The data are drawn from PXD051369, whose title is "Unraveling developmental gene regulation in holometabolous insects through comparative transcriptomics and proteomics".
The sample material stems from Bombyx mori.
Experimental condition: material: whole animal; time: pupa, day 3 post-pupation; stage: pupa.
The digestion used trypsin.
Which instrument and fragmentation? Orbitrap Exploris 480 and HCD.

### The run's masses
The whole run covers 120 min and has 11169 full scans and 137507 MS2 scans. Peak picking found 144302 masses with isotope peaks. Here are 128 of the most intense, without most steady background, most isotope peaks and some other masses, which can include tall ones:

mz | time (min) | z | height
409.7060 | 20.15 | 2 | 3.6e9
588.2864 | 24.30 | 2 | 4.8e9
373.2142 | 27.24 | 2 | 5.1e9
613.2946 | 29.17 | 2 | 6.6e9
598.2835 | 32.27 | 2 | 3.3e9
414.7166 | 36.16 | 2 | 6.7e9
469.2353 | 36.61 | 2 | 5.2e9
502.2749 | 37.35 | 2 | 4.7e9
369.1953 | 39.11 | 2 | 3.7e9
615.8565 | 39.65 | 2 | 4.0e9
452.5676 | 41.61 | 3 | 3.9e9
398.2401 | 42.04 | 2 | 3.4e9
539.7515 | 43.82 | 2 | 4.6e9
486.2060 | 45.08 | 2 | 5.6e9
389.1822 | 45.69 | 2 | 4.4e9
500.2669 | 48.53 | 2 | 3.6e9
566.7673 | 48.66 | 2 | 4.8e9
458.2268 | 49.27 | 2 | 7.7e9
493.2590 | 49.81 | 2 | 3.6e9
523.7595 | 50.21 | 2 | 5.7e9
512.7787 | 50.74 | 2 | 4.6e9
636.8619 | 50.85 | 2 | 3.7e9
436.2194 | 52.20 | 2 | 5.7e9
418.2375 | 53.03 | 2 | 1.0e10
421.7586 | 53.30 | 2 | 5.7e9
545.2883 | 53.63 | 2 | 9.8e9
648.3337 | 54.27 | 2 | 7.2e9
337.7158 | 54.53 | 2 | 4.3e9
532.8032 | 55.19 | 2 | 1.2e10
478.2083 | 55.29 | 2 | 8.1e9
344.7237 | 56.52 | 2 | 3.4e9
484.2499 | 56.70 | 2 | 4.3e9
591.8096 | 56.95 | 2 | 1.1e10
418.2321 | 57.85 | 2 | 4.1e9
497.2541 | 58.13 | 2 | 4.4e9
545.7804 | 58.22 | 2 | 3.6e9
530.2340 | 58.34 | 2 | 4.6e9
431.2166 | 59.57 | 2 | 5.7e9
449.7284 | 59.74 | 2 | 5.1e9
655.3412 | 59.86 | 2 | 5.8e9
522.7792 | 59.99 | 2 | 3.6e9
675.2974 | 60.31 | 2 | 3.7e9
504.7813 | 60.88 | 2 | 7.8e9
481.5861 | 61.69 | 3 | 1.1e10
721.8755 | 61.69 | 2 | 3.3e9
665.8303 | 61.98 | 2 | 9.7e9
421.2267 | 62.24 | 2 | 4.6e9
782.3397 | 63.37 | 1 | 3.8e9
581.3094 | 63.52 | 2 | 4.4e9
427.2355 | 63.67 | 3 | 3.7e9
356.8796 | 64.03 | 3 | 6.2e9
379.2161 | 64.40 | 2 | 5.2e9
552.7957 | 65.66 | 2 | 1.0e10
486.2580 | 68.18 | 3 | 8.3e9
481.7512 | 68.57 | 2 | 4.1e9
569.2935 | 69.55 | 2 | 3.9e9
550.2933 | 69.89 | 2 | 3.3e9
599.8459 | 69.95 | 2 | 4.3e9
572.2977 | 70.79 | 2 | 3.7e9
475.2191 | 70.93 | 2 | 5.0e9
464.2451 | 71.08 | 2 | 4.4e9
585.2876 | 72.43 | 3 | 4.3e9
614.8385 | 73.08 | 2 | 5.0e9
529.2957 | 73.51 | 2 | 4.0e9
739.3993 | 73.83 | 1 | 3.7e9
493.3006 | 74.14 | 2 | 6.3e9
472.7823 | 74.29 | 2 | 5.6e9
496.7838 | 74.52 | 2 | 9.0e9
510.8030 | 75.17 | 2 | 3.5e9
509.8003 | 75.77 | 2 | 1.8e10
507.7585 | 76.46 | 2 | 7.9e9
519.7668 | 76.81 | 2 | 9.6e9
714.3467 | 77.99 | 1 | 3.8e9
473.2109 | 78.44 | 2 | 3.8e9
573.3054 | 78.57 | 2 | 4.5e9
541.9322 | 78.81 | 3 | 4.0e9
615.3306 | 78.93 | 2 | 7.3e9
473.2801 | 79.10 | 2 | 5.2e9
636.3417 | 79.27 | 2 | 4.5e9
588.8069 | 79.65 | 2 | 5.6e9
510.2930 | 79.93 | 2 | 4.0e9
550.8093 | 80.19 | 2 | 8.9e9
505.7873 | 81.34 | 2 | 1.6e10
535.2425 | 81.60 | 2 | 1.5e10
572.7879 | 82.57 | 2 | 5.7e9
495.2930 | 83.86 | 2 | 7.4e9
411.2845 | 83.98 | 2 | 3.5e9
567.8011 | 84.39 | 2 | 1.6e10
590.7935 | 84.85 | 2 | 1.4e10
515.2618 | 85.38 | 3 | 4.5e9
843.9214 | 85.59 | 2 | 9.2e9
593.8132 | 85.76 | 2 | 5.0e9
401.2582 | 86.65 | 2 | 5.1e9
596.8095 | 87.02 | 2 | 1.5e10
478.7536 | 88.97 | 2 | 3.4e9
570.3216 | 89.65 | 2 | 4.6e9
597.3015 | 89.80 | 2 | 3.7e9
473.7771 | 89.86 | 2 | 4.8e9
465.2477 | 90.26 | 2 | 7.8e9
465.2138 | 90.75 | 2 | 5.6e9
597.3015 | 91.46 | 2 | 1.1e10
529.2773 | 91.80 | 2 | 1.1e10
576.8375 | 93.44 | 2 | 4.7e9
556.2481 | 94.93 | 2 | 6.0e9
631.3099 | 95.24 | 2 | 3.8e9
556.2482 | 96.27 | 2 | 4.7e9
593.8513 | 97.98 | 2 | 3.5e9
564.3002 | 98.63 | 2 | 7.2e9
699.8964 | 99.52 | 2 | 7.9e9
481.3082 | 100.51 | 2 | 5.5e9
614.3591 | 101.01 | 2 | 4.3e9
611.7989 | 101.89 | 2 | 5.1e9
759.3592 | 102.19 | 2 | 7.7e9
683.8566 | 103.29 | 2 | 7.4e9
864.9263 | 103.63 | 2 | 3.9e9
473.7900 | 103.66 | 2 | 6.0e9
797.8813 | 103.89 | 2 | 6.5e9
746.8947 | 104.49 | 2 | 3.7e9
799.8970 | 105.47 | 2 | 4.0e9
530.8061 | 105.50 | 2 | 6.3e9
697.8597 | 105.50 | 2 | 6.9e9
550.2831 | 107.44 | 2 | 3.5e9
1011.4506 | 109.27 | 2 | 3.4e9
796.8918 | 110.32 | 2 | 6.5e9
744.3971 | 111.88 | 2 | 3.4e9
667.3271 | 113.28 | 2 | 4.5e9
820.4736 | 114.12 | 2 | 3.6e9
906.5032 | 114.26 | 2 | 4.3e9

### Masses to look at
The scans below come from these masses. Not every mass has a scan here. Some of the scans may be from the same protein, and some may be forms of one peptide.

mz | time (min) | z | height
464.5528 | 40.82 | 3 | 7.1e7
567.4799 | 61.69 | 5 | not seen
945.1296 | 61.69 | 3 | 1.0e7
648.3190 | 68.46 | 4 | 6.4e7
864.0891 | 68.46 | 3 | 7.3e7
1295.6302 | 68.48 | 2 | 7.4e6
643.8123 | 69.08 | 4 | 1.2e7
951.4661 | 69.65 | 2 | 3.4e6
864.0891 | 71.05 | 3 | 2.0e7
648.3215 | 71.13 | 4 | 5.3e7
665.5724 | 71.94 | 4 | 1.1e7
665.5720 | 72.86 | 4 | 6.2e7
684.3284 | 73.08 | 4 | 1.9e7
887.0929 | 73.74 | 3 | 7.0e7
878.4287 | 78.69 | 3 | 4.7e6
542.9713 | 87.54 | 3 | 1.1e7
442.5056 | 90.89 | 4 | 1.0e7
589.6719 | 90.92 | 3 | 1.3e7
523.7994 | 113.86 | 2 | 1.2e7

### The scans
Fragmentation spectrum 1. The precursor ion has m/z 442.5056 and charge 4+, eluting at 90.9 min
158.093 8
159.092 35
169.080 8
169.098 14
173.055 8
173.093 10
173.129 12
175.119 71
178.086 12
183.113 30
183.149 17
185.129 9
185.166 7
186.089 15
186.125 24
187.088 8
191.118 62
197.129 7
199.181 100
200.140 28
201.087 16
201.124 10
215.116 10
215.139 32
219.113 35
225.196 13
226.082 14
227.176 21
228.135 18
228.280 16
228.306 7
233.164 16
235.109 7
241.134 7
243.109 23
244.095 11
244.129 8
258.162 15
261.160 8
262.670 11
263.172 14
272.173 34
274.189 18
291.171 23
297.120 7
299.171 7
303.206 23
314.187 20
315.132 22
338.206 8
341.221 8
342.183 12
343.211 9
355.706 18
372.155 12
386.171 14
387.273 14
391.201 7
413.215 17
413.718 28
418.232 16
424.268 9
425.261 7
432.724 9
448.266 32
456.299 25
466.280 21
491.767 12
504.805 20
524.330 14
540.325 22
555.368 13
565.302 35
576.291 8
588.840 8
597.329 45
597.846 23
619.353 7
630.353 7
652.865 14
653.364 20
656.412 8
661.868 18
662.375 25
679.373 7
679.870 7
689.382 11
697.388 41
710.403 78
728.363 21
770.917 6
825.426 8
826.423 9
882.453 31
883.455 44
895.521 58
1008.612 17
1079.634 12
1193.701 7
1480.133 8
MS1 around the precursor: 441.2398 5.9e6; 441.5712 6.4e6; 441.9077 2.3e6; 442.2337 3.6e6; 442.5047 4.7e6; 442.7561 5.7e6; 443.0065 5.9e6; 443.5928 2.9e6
Suggested sequence: LIFAENAIK[+57.0215]LMYKR
Confidence: fairly confident
Marked peaks: 158.093 = y1-17, 175.119 = y1, 199.181 = a2, 227.176 = b2, 297.120 = internal AEN-18, 299.171 = internal NAI, 315.132 = internal AEN, 355.706 = y5^2+, 386.171 = internal AENA, 448.266 = y6^2+, 466.280 = y3, 504.805 = y7^2+, 540.325 = y8^2+, 588.840 = y9-17^2+, 652.865 = y10-18^2+, 653.364 = y10-18^2+ M+1, 661.868 = y10^2+, 662.375 = y10^2+ M+1, 697.388 = y11^2+, 710.403 = y5, 770.917 = y12^2+, 895.521 = y6, 1008.612 = y7, 1079.634 = y8

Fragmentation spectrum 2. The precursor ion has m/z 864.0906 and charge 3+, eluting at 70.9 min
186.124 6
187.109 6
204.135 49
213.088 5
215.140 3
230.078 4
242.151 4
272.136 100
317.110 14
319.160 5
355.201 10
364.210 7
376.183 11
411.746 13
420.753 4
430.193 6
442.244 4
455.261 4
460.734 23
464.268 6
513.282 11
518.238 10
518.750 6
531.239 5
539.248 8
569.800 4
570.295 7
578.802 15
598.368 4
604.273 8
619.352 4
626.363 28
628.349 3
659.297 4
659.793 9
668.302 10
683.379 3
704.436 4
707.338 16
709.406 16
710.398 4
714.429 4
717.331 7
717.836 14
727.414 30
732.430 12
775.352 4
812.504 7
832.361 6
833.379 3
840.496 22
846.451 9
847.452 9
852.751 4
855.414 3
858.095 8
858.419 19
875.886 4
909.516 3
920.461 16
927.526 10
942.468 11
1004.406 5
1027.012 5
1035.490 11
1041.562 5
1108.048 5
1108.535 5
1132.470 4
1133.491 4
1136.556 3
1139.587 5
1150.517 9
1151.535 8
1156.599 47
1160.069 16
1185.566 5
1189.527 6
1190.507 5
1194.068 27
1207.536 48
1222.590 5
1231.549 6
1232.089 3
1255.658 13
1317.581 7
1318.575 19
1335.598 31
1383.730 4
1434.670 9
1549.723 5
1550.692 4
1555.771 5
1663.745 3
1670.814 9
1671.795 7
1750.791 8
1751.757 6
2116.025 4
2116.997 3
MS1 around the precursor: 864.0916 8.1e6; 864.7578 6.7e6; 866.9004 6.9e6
Suggested sequence: RDGLALTLSNDVQGDDGRPAYGDGK
Confidence: confident
Marked peaks: 186.124 = y2-18, 187.109 = y2-17, 204.135 = y2, 215.140 = internal LT, 230.078 = internal ND, 242.151 = internal GLA, 272.136 = b2, 317.110 = internal SND, 319.160 = y3, 355.201 = b7-18^2+, 364.210 = b7^2+, 376.183 = y4, 411.746 = b8-18^2+, 420.753 = b8^2+, 430.193 = internal LSND, 442.244 = b4, 455.261 = b9-18^2+, 460.734 = y9^2+, 464.268 = b9^2+, 513.282 = b5, 539.248 = y5, 569.800 = b11-18^2+, 570.295 = b11-17^2+, 578.802 = b11^2+, 598.368 = a6, 604.273 = y12^2+, 626.363 = b6, 659.297 = y13-18^2+, 659.793 = y13-17^2+, 668.302 = y13^2+, 707.338 = y7, 709.406 = b7-18, 717.836 = y14^2+, 727.414 = b7, 775.352 = y15^2+, 812.504 = a8, 840.496 = b8, 855.414 = b17-18^2+, 858.095 = precursor-18^3+, 858.419 = precursor-17^3+, 875.886 = y17^2+, 909.516 = b9-18, 920.461 = y9, 927.526 = b9, 942.468 = b18^2+, 1035.490 = y10, 1041.562 = b10, 1108.048 = b21^2+, 1133.491 = y11-17, 1136.556 = b22^2+, 1150.517 = y11, 1156.599 = b11, 1160.069 = y23^2+, 1185.566 = b23-17^2+, 1189.527 = y12-18, 1190.507 = y12-17, 1194.068 = b23^2+, 1207.536 = y12, 1222.590 = b24^2+, 1255.658 = b12, 1317.581 = y13-18, 1318.575 = y13-17, 1335.598 = y13, 1383.730 = b13, 1434.670 = y14, 1555.771 = b15, 1663.745 = y16, 1670.814 = b16

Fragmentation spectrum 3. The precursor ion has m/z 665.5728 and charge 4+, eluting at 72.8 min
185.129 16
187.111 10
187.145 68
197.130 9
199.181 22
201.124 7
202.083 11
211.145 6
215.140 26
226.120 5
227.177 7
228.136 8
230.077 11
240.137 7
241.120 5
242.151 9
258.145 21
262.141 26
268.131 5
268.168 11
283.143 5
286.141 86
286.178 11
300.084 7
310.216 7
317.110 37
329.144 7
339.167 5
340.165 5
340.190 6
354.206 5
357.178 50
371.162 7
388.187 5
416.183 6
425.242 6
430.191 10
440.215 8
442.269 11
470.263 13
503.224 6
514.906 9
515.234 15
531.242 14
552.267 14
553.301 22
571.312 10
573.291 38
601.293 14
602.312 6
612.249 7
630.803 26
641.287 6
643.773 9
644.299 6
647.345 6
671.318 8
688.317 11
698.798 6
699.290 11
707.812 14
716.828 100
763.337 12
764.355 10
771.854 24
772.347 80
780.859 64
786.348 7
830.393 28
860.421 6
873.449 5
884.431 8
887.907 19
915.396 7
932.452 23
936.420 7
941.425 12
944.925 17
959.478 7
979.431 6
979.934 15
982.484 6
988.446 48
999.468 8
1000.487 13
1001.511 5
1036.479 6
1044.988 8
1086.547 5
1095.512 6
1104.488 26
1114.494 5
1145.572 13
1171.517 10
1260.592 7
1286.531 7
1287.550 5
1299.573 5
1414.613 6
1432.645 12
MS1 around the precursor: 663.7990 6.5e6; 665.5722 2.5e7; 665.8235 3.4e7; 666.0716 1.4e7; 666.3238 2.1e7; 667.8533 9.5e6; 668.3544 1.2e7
Suggested sequence: DGLALTLSNDVQGDDGRPAYGD[-18.0106]GKDK
Confidence: leaning
Competing matches: DGLALTLSNDVQGDDGRPAYGDGKD[-18.0106]K (doubtful)
Marked peaks, assuming the first: 185.129 = internal LA, 187.111 = y3-17^2+, 187.145 = internal LT-28, 197.130 = internal LT-18, 201.124 = internal LS, 202.083 = internal SN, 215.140 = internal LT, 228.136 = internal VQ, 230.077 = internal ND, 242.151 = internal GLA, 258.145 = a3, 262.141 = y2, 268.131 = b3-18, 268.168 = internal ALT-18, 283.143 = internal D[-18.0106]GK, 286.141 = b3, 286.178 = internal ALT, 317.110 = internal SND, 329.144 = internal NDV, 339.167 = b4-18, 340.165 = internal GD[-18.0106]GK, 357.178 = b4, 442.269 = a5, 470.263 = b5, 553.301 = b6-18, 571.312 = b6, 573.291 = y11^2+, 601.293 = y6, 630.803 = y12^2+, 688.317 = y13^2+, 716.828 = y14^2+, 764.355 = y7, 771.854 = y15-18^2+, 772.347 = y15-17^2+, 780.859 = y15^2+, 830.393 = y16^2+, 887.907 = y17^2+, 932.452 = y9, 936.420 = y18-17^2+, 944.925 = y18^2+, 979.431 = y19-18^2+, 979.934 = y19-17^2+, 982.484 = b10-18, 988.446 = y19^2+, 1036.479 = y20-17^2+, 1044.988 = y20^2+, 1095.512 = y21^2+, 1145.572 = y11, 1260.592 = y12, 1432.645 = y14

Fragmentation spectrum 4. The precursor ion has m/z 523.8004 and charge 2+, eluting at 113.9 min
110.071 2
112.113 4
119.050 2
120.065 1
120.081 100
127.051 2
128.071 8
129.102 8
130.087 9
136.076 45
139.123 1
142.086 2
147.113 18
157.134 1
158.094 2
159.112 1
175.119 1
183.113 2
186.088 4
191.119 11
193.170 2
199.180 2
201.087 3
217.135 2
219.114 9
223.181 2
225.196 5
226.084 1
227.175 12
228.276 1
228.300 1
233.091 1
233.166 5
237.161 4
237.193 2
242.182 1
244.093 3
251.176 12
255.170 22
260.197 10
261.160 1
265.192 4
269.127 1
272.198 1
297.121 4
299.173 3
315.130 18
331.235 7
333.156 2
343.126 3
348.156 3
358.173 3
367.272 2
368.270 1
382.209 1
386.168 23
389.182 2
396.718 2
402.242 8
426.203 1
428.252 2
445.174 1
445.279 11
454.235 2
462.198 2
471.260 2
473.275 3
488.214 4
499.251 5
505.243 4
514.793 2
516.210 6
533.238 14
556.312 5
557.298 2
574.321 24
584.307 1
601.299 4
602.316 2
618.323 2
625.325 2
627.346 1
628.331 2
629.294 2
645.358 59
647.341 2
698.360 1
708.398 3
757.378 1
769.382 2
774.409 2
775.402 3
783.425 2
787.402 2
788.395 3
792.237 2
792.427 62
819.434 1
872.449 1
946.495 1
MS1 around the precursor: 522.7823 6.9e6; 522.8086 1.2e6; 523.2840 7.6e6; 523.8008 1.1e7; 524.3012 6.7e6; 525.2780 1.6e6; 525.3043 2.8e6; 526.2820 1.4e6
Suggested sequence: [+27.9949]-LIFAENAIK
Confidence: fairly confident
Marked peaks: 120.081 = imm F, 129.102 = y1-18, 130.087 = y1-17, 142.086 = b1, 147.113 = y1, 158.094 = internal NA-28, 186.088 = internal NA, 191.119 = internal FA-28, 201.087 = internal AE, 219.114 = internal FA, 226.084 = internal EN-18, 227.175 = a2, 233.166 = internal IF-28, 237.161 = b2-18, 244.093 = internal EN, 255.170 = b2, 260.197 = y2, 261.160 = internal IF, 297.121 = internal AEN-18, 299.173 = internal NAI, 315.130 = internal AEN, 331.235 = y3, 348.156 = internal FAE, 386.168 = internal AENA, 396.718 = y7^2+, 402.242 = b3, 428.252 = y4-17, 445.279 = y4, 462.198 = internal FAEN, 473.275 = b4, 514.793 = precursor-18^2+, 556.312 = y5-18, 557.298 = y5-17, 574.321 = y5, 584.307 = b5-18, 602.316 = b5, 627.346 = y6-18, 628.331 = y6-17, 645.358 = y6, 698.360 = b6-18, 769.382 = b7-18, 774.409 = y7-18, 775.402 = y7-17, 787.402 = b7, 792.427 = y7

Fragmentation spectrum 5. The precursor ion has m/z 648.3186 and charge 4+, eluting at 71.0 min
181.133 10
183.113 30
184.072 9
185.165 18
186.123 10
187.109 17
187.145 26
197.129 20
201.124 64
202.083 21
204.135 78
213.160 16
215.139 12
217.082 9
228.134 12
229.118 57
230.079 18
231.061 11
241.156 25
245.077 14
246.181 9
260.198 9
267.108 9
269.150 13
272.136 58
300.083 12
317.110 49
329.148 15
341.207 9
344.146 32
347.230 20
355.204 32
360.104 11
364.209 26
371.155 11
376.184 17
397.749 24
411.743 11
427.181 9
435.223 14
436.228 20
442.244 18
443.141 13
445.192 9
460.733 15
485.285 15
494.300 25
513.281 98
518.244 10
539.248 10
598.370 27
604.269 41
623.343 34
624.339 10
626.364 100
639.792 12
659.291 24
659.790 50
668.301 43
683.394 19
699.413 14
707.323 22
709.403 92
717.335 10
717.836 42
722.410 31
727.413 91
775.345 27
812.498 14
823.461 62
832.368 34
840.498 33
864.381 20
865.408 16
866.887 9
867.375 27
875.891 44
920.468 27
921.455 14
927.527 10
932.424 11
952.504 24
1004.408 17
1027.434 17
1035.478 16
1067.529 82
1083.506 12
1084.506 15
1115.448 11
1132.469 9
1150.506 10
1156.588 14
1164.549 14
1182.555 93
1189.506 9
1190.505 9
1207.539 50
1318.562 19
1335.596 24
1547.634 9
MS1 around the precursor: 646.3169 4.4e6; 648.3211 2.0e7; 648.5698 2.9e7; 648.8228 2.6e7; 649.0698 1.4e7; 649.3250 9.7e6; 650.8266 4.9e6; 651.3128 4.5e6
The same neutral mass as scan 2, at another charge and at about the same time. Shared peaks include that scan's y11, y12, y12^2+, y13, y13^2+, y14^2+, y15^2+ and y17^2+.
Suggested sequence: RDGLALTLSNDVQGDDGRPAYGDGK
Confidence: confident
Marked peaks: 183.113 = internal LS-18, 184.072 = internal SN-18, 186.123 = y2-18, 187.109 = y2-17, 187.145 = internal LT-28, 197.129 = internal LT-18, 201.124 = internal LS, 202.083 = internal SN, 204.135 = y2, 215.139 = internal LT, 228.134 = internal VQ, 230.079 = internal ND, 231.061 = internal DD, 272.136 = b2, 317.110 = internal SND, 329.148 = internal NDV, 355.204 = b7-18^2+, 364.209 = b7^2+, 376.184 = y4, 411.743 = b8-18^2+, 442.244 = b4, 460.733 = y9^2+, 485.285 = a5, 513.281 = b5, 518.244 = y10^2+, 539.248 = y5, 598.370 = a6, 604.269 = y12^2+, 626.364 = b6, 659.291 = y13-18^2+, 659.790 = y13-17^2+, 668.301 = y13^2+, 699.413 = a7, 709.403 = b7-18, 717.836 = y14^2+, 727.413 = b7, 775.345 = y15^2+, 812.498 = a8, 823.461 = b8-17, 832.368 = y16^2+, 840.498 = b8, 866.887 = y17-18^2+, 867.375 = y17-17^2+, 875.891 = y17^2+, 920.468 = y9, 927.527 = b9, 932.424 = y18^2+, 1035.478 = y10, 1150.506 = y11, 1156.588 = b11, 1189.506 = y12-18, 1190.505 = y12-17, 1207.539 = y12, 1318.562 = y13-17, 1335.596 = y13
Looks chimeric with: IDDETVEFTVK, 2+, precursor 648.32. Ions: 229.118 = b2, 246.181 = y2, 344.146 = b3, 347.230 = y3, 494.300 = y4, 623.343 = y5, 722.410 = y6, 952.504 = y8, 1067.529 = y9, 1182.555 = y10

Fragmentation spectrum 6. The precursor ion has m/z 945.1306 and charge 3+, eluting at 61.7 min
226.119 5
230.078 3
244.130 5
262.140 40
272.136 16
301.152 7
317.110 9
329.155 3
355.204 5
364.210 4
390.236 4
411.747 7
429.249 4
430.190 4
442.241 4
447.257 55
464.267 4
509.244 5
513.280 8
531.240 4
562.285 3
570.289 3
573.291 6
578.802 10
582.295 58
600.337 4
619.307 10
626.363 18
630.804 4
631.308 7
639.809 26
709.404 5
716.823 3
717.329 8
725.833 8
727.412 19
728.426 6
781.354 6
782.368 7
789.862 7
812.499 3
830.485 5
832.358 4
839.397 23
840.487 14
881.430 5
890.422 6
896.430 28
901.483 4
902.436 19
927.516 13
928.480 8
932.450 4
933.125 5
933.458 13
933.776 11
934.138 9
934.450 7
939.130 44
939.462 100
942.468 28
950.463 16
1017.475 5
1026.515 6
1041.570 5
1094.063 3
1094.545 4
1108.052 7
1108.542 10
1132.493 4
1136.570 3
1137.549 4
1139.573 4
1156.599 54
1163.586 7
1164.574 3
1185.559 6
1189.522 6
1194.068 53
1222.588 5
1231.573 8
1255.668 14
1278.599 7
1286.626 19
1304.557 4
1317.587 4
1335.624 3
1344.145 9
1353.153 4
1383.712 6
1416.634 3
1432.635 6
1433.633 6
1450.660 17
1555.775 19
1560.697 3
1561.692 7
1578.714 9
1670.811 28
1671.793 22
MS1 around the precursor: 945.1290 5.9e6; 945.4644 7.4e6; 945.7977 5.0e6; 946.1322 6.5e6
Against scan 2, this peptide measures about 243.12 Da heavier. The peaks in common include that scan's b11^2+, b12, b15, b16, b18^2+, b21^2+, b23^2+ and b24^2+. Moved by the same mass: scan 2's y2 to 447.257 (y4 here), y3 to 562.285 (y5 here), y4 to 619.307 (y6 here), y5 to 782.368 (y7 here), y7 to 950.463 (y9 here).
Suggested sequence: RDGLALTLSNDVQGDDGRPAYGDGKDK
Confidence: confident
Marked peaks: 230.078 = internal ND, 244.130 = y2-18, 262.140 = y2, 272.136 = b2, 301.152 = y6-18^2+, 317.110 = internal SND, 329.155 = b3, 355.204 = b7-18^2+, 364.210 = b7^2+, 390.236 = y3, 411.747 = b8-18^2+, 429.249 = y4-18, 442.241 = b4, 447.257 = y4, 464.267 = b9^2+, 513.280 = b5, 562.285 = y5, 570.289 = b11-17^2+, 573.291 = y11-18^2+, 578.802 = b11^2+, 582.295 = y11^2+, 619.307 = y6, 626.363 = b6, 630.804 = y12-18^2+, 639.809 = y12^2+, 709.404 = b7-18, 716.823 = y14-18^2+, 725.833 = y14^2+, 727.412 = b7, 781.354 = y15-17^2+, 782.368 = y7, 789.862 = y15^2+, 839.397 = y16^2+, 932.450 = y9-18, 933.458 = b18-18^2+, 939.130 = precursor-18^3+, 939.462 = precursor-17^3+, 942.468 = b18^2+, 950.463 = y9, 1026.515 = b20^2+, 1041.570 = b10, 1108.052 = b21^2+, 1139.573 = b11-17, 1156.599 = b11, 1163.586 = y11, 1185.559 = b23-17^2+, 1194.068 = b23^2+, 1222.588 = b24^2+, 1255.668 = b12, 1278.599 = y12, 1286.626 = b25^2+, 1335.624 = b26-17^2+, 1344.145 = b26^2+, 1433.633 = y14-17, 1450.660 = y14, 1555.775 = b15, 1560.697 = y15-18, 1561.692 = y15-17, 1578.714 = y15, 1670.811 = b16

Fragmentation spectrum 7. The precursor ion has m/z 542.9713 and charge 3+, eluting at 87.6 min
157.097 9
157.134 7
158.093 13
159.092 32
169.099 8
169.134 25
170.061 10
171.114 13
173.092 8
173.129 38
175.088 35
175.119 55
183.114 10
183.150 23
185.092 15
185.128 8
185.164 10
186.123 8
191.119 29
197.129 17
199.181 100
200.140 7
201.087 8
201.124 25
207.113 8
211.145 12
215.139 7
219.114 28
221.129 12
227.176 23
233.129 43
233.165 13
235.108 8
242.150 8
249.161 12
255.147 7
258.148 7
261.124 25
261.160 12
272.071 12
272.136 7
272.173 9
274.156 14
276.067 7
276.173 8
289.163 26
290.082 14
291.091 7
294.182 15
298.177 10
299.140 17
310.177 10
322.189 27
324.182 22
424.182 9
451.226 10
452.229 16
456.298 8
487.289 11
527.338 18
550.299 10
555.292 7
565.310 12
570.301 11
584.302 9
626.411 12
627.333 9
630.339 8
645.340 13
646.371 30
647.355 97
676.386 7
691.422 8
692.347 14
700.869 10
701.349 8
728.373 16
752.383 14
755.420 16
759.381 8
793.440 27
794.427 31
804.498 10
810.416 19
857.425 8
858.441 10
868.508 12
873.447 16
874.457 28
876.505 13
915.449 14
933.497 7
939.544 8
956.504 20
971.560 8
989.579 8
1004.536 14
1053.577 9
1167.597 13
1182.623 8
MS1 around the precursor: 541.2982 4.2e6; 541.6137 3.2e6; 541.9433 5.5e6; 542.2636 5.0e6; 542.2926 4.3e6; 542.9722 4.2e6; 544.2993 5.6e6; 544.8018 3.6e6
Suggested sequence: LIFAENAIK[+57.0215]LM[+15.9949]YK
Confidence: tentative
Marked peaks: 199.181 = a2, 227.176 = b2, 310.177 = y2, 570.301 = y4, 627.333 = y10^2+, 692.347 = y11-17^2+, 700.869 = y11^2+, 755.420 = y5, 804.498 = y6-64, 868.508 = y6, 939.544 = y7, 989.579 = y8-64, 1053.577 = y8, 1182.623 = y9

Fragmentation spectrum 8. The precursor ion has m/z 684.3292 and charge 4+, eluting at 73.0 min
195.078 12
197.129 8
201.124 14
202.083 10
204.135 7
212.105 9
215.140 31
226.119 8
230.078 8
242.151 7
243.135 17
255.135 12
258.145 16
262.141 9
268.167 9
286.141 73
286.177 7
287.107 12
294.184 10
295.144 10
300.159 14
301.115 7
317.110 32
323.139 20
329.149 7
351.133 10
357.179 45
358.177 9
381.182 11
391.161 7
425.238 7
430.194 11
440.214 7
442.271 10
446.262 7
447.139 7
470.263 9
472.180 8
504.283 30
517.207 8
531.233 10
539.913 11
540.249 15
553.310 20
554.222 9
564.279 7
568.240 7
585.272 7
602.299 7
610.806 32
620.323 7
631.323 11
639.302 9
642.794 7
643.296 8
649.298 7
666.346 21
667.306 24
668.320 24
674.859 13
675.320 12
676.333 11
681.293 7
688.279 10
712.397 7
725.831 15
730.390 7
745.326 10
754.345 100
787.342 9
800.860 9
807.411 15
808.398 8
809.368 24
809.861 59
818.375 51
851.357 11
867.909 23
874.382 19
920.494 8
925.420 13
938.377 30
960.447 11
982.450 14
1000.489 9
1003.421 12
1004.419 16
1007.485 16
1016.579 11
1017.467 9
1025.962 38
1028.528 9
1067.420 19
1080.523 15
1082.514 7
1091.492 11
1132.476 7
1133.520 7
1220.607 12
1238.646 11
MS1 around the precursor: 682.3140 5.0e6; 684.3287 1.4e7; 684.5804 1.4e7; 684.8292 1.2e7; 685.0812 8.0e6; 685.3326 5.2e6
Suggested sequence: DGLALTLSNDVQGDDGRPAYGDGK[+57.0215]DK
Confidence: leaning
Marked peaks: 197.129 = internal LT-18, 201.124 = internal LS, 202.083 = internal SN, 215.140 = internal LT, 230.078 = internal ND, 242.151 = internal GLA, 258.145 = a3, 262.141 = y2, 268.167 = internal ALT-18, 286.141 = b3, 286.177 = internal ALT, 301.115 = internal QGD, 317.110 = internal SND, 329.149 = internal NDV, 357.179 = b4, 430.194 = internal LSND, 442.271 = a5, 470.263 = b5, 504.283 = y4, 602.299 = y11-17^2+, 610.806 = y11^2+, 668.320 = y12^2+, 676.333 = y6, 725.831 = y13^2+, 754.345 = y14^2+, 809.368 = y15-18^2+, 809.861 = y15-17^2+, 818.375 = y15^2+, 867.909 = y16^2+, 925.420 = y17^2+, 982.450 = y18^2+, 1000.489 = b10, 1007.485 = y9, 1025.962 = y19^2+, 1082.514 = y20^2+, 1220.607 = y11

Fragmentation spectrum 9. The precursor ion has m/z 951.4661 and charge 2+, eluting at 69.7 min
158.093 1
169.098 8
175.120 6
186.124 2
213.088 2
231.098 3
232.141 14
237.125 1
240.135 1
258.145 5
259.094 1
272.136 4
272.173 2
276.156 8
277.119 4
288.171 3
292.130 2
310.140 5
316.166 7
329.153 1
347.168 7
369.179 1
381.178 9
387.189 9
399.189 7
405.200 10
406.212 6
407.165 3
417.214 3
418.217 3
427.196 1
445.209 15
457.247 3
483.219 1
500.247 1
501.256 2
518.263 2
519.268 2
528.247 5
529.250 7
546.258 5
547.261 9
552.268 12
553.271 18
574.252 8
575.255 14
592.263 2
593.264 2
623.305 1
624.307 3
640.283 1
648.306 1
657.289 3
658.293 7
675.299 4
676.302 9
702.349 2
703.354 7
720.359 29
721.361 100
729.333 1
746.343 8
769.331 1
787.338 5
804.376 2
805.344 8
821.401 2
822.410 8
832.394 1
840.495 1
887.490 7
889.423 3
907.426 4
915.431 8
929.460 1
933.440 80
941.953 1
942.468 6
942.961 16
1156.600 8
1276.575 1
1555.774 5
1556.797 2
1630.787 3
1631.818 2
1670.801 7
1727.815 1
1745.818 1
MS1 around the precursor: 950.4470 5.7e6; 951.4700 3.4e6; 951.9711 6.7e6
Relative to scan 5, this peptide measures about 688.33 Da lighter. Shared peaks include that scan's b2, b8 and b11. Shifted by that mass: that scan's y9 to 232.141 (y2 here).
Suggested sequence: RDGLALTLSNDVQGDDGR
Confidence: fairly confident
Marked peaks: 158.093 = y1-17, 175.120 = y1, 232.141 = y2, 272.136 = b2, 329.153 = b3, 347.168 = y3, 746.343 = y7, 840.495 = b8, 942.468 = precursor-18^2+, 942.961 = precursor-17^2+, 1156.600 = b11, 1276.575 = y12, 1555.774 = b15, 1630.787 = y16, 1670.801 = b16, 1727.815 = b17, 1745.818 = y17

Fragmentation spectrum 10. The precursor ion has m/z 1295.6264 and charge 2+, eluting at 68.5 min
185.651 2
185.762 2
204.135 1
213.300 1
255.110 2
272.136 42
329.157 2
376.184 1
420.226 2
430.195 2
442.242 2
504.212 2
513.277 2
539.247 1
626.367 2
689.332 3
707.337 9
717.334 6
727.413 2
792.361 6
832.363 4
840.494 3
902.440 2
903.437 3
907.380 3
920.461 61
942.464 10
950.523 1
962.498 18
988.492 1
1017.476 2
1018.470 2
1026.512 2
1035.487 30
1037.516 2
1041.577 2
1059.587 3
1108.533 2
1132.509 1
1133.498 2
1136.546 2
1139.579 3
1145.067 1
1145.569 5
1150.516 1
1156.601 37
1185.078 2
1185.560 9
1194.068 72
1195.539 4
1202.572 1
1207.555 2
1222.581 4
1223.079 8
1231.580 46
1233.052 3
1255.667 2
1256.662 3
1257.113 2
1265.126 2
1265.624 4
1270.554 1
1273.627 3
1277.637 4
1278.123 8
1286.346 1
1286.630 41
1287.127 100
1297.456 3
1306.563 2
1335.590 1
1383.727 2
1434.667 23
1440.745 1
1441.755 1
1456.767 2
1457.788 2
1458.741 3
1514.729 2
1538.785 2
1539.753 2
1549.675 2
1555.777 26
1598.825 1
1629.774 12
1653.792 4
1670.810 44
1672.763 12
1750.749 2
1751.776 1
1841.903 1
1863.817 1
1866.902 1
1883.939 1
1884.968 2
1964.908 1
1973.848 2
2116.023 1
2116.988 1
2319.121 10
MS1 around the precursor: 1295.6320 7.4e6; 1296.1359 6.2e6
Same neutral mass as scan 5, at another charge, but 2 min earlier. The peaks in common include that scan's y2, y4, y5, y9, y10, y11, y13 and y16^2+.
Suggested sequence: RDGLALTLSNDVQGDDGRPAYGDGK
Confidence: confident
Marked peaks: 204.135 = y2, 255.110 = b2-17, 272.136 = b2, 329.157 = b3, 376.184 = y4, 430.195 = internal LSND, 442.242 = b4, 504.212 = internal PAYGD, 513.277 = b5, 539.247 = y5, 626.367 = b6, 689.332 = y7-18, 707.337 = y7, 727.413 = b7, 832.363 = y16^2+, 840.494 = b8, 902.440 = y9-18, 903.437 = y9-17, 920.461 = y9, 942.464 = b18^2+, 1017.476 = y10-18, 1018.470 = y10-17, 1026.512 = b20^2+, 1035.487 = y10, 1041.577 = b10, 1132.509 = y11-18, 1133.498 = y11-17, 1136.546 = b22^2+, 1139.579 = b11-17, 1150.516 = y11, 1156.601 = b11, 1185.078 = b23-18^2+, 1185.560 = b23-17^2+, 1194.068 = b23^2+, 1222.581 = b24^2+, 1223.079 = b24^2+ M+1, 1255.667 = b12, 1256.662 = b12 M+1, 1286.630 = precursor-18^2+, 1287.127 = precursor-17^2+, 1335.590 = y13, 1383.727 = b13, 1434.667 = y14, 1440.745 = b14, 1441.755 = b14 M+1, 1549.675 = y15, 1555.777 = b15, 1653.792 = b16-17, 1670.810 = b16, 1750.749 = y17, 1866.902 = b18-17, 1883.939 = b18, 1964.908 = y19, 2319.121 = y23

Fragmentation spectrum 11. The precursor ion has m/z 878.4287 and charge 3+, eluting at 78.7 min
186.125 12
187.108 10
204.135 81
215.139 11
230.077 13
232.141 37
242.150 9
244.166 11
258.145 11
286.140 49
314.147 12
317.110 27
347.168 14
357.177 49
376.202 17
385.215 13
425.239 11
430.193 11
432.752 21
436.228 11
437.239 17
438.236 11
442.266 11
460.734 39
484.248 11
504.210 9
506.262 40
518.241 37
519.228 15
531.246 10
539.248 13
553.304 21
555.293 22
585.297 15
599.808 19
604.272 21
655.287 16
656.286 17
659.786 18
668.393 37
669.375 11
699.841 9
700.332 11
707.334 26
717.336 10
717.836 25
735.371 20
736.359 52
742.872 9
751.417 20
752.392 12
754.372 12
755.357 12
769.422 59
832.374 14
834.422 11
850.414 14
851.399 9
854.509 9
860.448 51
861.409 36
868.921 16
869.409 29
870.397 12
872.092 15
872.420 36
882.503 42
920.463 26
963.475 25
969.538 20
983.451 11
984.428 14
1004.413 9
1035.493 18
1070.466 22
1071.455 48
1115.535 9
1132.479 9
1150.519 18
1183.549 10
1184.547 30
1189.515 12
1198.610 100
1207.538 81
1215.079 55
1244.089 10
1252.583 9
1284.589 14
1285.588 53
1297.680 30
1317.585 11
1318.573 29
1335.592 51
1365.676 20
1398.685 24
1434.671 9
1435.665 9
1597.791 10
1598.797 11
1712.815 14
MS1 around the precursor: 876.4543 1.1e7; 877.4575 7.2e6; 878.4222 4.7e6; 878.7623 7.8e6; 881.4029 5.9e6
Compared with scan 2, the neutral mass is about 43.01 Da heavier. The peaks in common include that scan's y9^2+, y10, y11, y12, y12^2+, y13, y14 and y14^2+. Moved by the same mass, divided by the ion's charge: that scan's b6 to 669.375, b15 to 1598.797, b24^2+ to 1244.089.
Suggested sequence: [+43.0058]-RDGLALTLSNDVQGDDGRPAYGDGK
Confidence: leaning
Marked peaks: 186.125 = y2-18, 187.108 = y2-17, 204.135 = y2, 230.077 = internal GDG, 242.150 = internal GLA, 286.140 = internal DGL, 317.110 = internal SND, 357.177 = internal DGLA, 430.193 = internal LSND, 460.734 = y9^2+, 504.210 = internal PAYGD, 518.241 = y10^2+, 539.248 = y5, 604.272 = y12^2+, 659.786 = y13-17^2+, 669.375 = b6, 707.334 = y7, 717.836 = y14^2+, 832.374 = y16^2+, 872.420 = precursor-18^3+, 920.463 = y9, 1035.493 = y10, 1150.519 = y11, 1189.515 = y12-18, 1207.538 = y12, 1244.089 = b24^2+, 1317.585 = y13-18, 1318.573 = y13-17, 1335.592 = y13, 1434.671 = y14, 1435.665 = y14 M+1, 1598.797 = b15

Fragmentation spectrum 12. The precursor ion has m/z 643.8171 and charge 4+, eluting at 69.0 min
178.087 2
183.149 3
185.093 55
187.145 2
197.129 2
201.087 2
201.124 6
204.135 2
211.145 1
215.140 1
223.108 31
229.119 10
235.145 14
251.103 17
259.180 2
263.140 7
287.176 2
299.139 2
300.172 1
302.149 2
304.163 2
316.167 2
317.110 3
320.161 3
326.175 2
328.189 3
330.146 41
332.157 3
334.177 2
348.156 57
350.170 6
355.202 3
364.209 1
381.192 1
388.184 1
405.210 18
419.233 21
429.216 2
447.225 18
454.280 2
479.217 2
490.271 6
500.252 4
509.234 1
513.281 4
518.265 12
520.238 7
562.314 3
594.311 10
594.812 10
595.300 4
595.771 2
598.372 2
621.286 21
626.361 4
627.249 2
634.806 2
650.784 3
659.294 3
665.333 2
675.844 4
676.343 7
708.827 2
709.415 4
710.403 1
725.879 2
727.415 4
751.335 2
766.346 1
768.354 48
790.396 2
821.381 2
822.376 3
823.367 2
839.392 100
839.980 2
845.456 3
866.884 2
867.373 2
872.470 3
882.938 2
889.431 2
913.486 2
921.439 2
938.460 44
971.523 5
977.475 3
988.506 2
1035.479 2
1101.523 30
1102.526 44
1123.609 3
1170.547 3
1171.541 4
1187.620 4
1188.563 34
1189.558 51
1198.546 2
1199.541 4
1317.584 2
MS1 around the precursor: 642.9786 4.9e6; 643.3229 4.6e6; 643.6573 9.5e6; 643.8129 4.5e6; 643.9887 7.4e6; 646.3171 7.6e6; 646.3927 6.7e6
Suggested sequence: unassigned

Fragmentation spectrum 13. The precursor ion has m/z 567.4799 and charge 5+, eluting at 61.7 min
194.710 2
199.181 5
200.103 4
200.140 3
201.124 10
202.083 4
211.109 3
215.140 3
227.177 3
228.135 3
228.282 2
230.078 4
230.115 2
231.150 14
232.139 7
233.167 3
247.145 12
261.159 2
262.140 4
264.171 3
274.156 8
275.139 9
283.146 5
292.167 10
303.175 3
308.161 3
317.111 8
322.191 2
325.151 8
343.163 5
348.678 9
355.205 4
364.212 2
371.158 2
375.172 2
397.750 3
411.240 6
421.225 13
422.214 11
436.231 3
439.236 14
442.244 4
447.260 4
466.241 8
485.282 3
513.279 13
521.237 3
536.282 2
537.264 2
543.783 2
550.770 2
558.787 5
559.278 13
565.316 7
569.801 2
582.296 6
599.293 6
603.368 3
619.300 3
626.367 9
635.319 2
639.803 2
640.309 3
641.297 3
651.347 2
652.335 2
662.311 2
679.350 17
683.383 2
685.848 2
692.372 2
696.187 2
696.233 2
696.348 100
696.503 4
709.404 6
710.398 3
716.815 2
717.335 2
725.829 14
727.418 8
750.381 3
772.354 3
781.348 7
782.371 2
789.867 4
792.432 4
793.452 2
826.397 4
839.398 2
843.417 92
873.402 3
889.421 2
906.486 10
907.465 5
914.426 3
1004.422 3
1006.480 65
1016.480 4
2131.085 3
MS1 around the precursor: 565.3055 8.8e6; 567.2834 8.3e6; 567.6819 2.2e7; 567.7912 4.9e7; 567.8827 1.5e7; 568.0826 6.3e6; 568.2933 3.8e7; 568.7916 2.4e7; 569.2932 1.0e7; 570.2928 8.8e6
The same neutral mass as scan 6, in a different charge state and at about the same time. Shared peaks include that scan's y4, y6, y7, y11^2+, y12^2+, y14^2+, y15^2+ and y16^2+.
Suggested sequence: RDGLALTLSNDVQGDDGRPAYGDGKDK
Confidence: fairly confident
Marked peaks: 262.140 = y2, 355.205 = b7-18^2+, 364.212 = b7^2+, 442.244 = b4, 447.260 = y4, 485.282 = a5, 513.279 = b5, 569.801 = b11-18^2+, 582.296 = y11^2+, 619.300 = y6, 626.367 = b6, 639.803 = y12^2+, 640.309 = y12^2+ M+1, 692.372 = b13^2+, 709.404 = b7-18, 716.815 = y14-18^2+, 725.829 = y14^2+, 727.418 = b7, 781.348 = y15-17^2+, 782.371 = y7, 789.867 = y15^2+, 839.398 = y16^2+
Looks chimeric with: KYFPYNFR, 2+, precursor 567.79. Ions: 292.167 = b2, 322.191 = y2, 436.231 = y3, 439.236 = b3, 599.293 = y4, 696.348 = y5, 843.417 = y6, 1006.480 = y7

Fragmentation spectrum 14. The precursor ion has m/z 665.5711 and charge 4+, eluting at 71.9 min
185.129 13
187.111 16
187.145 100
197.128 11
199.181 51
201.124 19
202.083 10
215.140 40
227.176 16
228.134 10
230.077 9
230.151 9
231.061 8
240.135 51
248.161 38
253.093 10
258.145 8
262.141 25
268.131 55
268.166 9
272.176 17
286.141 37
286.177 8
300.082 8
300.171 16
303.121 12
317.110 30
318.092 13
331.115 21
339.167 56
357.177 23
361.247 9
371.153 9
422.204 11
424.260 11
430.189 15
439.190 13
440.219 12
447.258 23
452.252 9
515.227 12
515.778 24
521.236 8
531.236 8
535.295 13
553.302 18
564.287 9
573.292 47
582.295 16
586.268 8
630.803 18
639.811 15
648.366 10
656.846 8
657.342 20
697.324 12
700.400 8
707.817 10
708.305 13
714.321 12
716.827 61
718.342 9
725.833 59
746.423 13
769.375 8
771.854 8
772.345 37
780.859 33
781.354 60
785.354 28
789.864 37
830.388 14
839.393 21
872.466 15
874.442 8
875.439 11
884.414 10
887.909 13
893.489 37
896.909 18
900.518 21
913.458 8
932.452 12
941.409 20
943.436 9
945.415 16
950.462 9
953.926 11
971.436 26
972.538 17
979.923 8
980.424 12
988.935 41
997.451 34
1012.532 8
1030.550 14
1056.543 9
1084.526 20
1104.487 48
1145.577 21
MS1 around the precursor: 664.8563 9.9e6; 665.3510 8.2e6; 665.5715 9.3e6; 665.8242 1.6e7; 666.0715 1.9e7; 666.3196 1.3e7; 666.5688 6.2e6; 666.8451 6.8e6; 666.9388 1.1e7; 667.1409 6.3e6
Suggested sequence: no peptide assigned

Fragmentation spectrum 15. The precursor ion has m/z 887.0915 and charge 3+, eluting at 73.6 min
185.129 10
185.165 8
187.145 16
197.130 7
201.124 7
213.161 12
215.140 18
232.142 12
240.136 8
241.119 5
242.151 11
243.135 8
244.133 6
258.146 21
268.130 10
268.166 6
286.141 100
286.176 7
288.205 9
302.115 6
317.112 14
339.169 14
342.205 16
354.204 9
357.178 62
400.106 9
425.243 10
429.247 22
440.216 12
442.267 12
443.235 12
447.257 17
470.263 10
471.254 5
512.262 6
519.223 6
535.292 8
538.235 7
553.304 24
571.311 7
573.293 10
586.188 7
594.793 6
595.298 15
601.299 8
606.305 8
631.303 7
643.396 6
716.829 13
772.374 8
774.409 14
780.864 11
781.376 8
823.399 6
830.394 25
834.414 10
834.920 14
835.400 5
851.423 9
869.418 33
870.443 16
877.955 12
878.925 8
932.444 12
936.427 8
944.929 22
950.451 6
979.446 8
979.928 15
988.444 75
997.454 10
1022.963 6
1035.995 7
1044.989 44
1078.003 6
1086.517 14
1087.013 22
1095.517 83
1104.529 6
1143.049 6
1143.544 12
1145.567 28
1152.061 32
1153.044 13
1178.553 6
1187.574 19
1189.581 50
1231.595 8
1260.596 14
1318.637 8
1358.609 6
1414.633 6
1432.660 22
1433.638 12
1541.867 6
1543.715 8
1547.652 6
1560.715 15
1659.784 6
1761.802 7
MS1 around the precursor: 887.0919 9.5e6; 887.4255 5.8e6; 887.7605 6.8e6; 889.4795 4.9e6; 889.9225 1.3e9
Suggested sequence: no reliable match

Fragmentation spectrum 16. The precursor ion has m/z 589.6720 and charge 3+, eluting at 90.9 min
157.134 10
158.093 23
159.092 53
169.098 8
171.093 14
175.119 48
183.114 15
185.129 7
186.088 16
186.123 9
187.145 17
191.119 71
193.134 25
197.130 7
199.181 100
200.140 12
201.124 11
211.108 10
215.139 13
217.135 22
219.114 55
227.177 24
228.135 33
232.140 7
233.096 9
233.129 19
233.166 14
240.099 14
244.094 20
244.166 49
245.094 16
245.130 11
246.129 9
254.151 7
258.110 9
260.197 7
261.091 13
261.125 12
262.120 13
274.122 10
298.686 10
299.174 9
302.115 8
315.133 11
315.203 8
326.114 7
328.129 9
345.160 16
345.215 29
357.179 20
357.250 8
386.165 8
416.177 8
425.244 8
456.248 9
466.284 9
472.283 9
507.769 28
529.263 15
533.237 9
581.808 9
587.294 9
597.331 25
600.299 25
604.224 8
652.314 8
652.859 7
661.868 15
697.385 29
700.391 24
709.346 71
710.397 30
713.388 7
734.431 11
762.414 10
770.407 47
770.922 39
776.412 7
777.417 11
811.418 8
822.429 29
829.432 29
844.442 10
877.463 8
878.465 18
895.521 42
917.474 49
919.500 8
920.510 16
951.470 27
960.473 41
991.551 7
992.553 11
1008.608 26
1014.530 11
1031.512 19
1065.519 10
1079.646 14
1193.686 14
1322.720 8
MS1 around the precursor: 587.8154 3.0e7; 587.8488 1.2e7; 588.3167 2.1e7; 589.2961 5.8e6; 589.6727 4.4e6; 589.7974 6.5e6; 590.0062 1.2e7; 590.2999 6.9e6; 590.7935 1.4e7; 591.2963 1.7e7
The same neutral mass as scan 1, in a different charge state and at about the same time. Shared peaks include that scan's y3, y5, y6, y7, y8, y10^2+, y11^2+ and y12^2+.
Suggested sequence: LIFAENAIK[+57.0215]LMYKR
Confidence: fairly confident
Marked peaks: 158.093 = y1-17, 175.119 = y1, 199.181 = a2, 227.177 = b2, 299.174 = internal NAI, 315.133 = internal AEN, 386.165 = internal AENA, 466.284 = y3, 652.859 = y10-18^2+, 661.868 = y10^2+, 697.385 = y11^2+, 710.397 = y5, 762.414 = y12-17^2+, 770.922 = y12^2+, 895.521 = y6, 1008.608 = y7, 1079.646 = y8, 1193.686 = y9, 1322.720 = y10

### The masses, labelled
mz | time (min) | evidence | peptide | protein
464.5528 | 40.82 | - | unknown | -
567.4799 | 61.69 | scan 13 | RDGLALTLSNDVQGDDGRPAYGDGKDK | LP3
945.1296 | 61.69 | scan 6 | RDGLALTLSNDVQGDDGRPAYGDGKDK | LP3
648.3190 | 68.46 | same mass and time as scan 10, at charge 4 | RDGLALTLSNDVQGDDGRPAYGDGK | LP3
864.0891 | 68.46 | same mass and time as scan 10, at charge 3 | RDGLALTLSNDVQGDDGRPAYGDGK | LP3
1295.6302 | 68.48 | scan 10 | RDGLALTLSNDVQGDDGRPAYGDGK | LP3
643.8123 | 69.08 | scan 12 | unknown | -
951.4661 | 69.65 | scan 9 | RDGLALTLSNDVQGDDGR | LP3 (or a close relative)
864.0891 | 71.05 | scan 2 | RDGLALTLSNDVQGDDGRPAYGDGK | LP3
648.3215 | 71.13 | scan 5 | RDGLALTLSNDVQGDDGRPAYGDGK | LP3
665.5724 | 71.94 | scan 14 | unknown | -
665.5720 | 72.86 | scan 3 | DGLALTLSNDVQGDDGRPAYGD[-18.0106]GKDK (site uncertain) | LP3
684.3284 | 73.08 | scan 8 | DGLALTLSNDVQGDDGRPAYGDGK[+57.0215]DK (uncertain) | LP3, if the peptide is right
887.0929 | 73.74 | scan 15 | unknown | -
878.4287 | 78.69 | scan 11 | [+43.0058]-RDGLALTLSNDVQGDDGRPAYGDGK (uncertain) | LP3, if the peptide is right
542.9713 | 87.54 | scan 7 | LIFAENAIK[+57.0215]LM[+15.9949]YK (only a guess) | LP3 (or a close relative), if the peptide is right
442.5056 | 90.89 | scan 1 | LIFAENAIK[+57.0215]LMYKR | LP3 (or a close relative)
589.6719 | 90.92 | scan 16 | LIFAENAIK[+57.0215]LMYKR | LP3 (or a close relative)
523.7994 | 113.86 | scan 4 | [+27.9949]-LIFAENAIK | LP3 (or a close relative)

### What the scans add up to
- Scans 1, 2, 3, 4, 5, 6, 9, 10, 13 and 16: 6 peptides of Low molecular mass lipoprotein 3 (LP3, Q00802). These scans cover residues 100-139 of its 256 residues. 3 of the peptides could also come from a close relative. Scans 7, 8 and 11 may belong here too.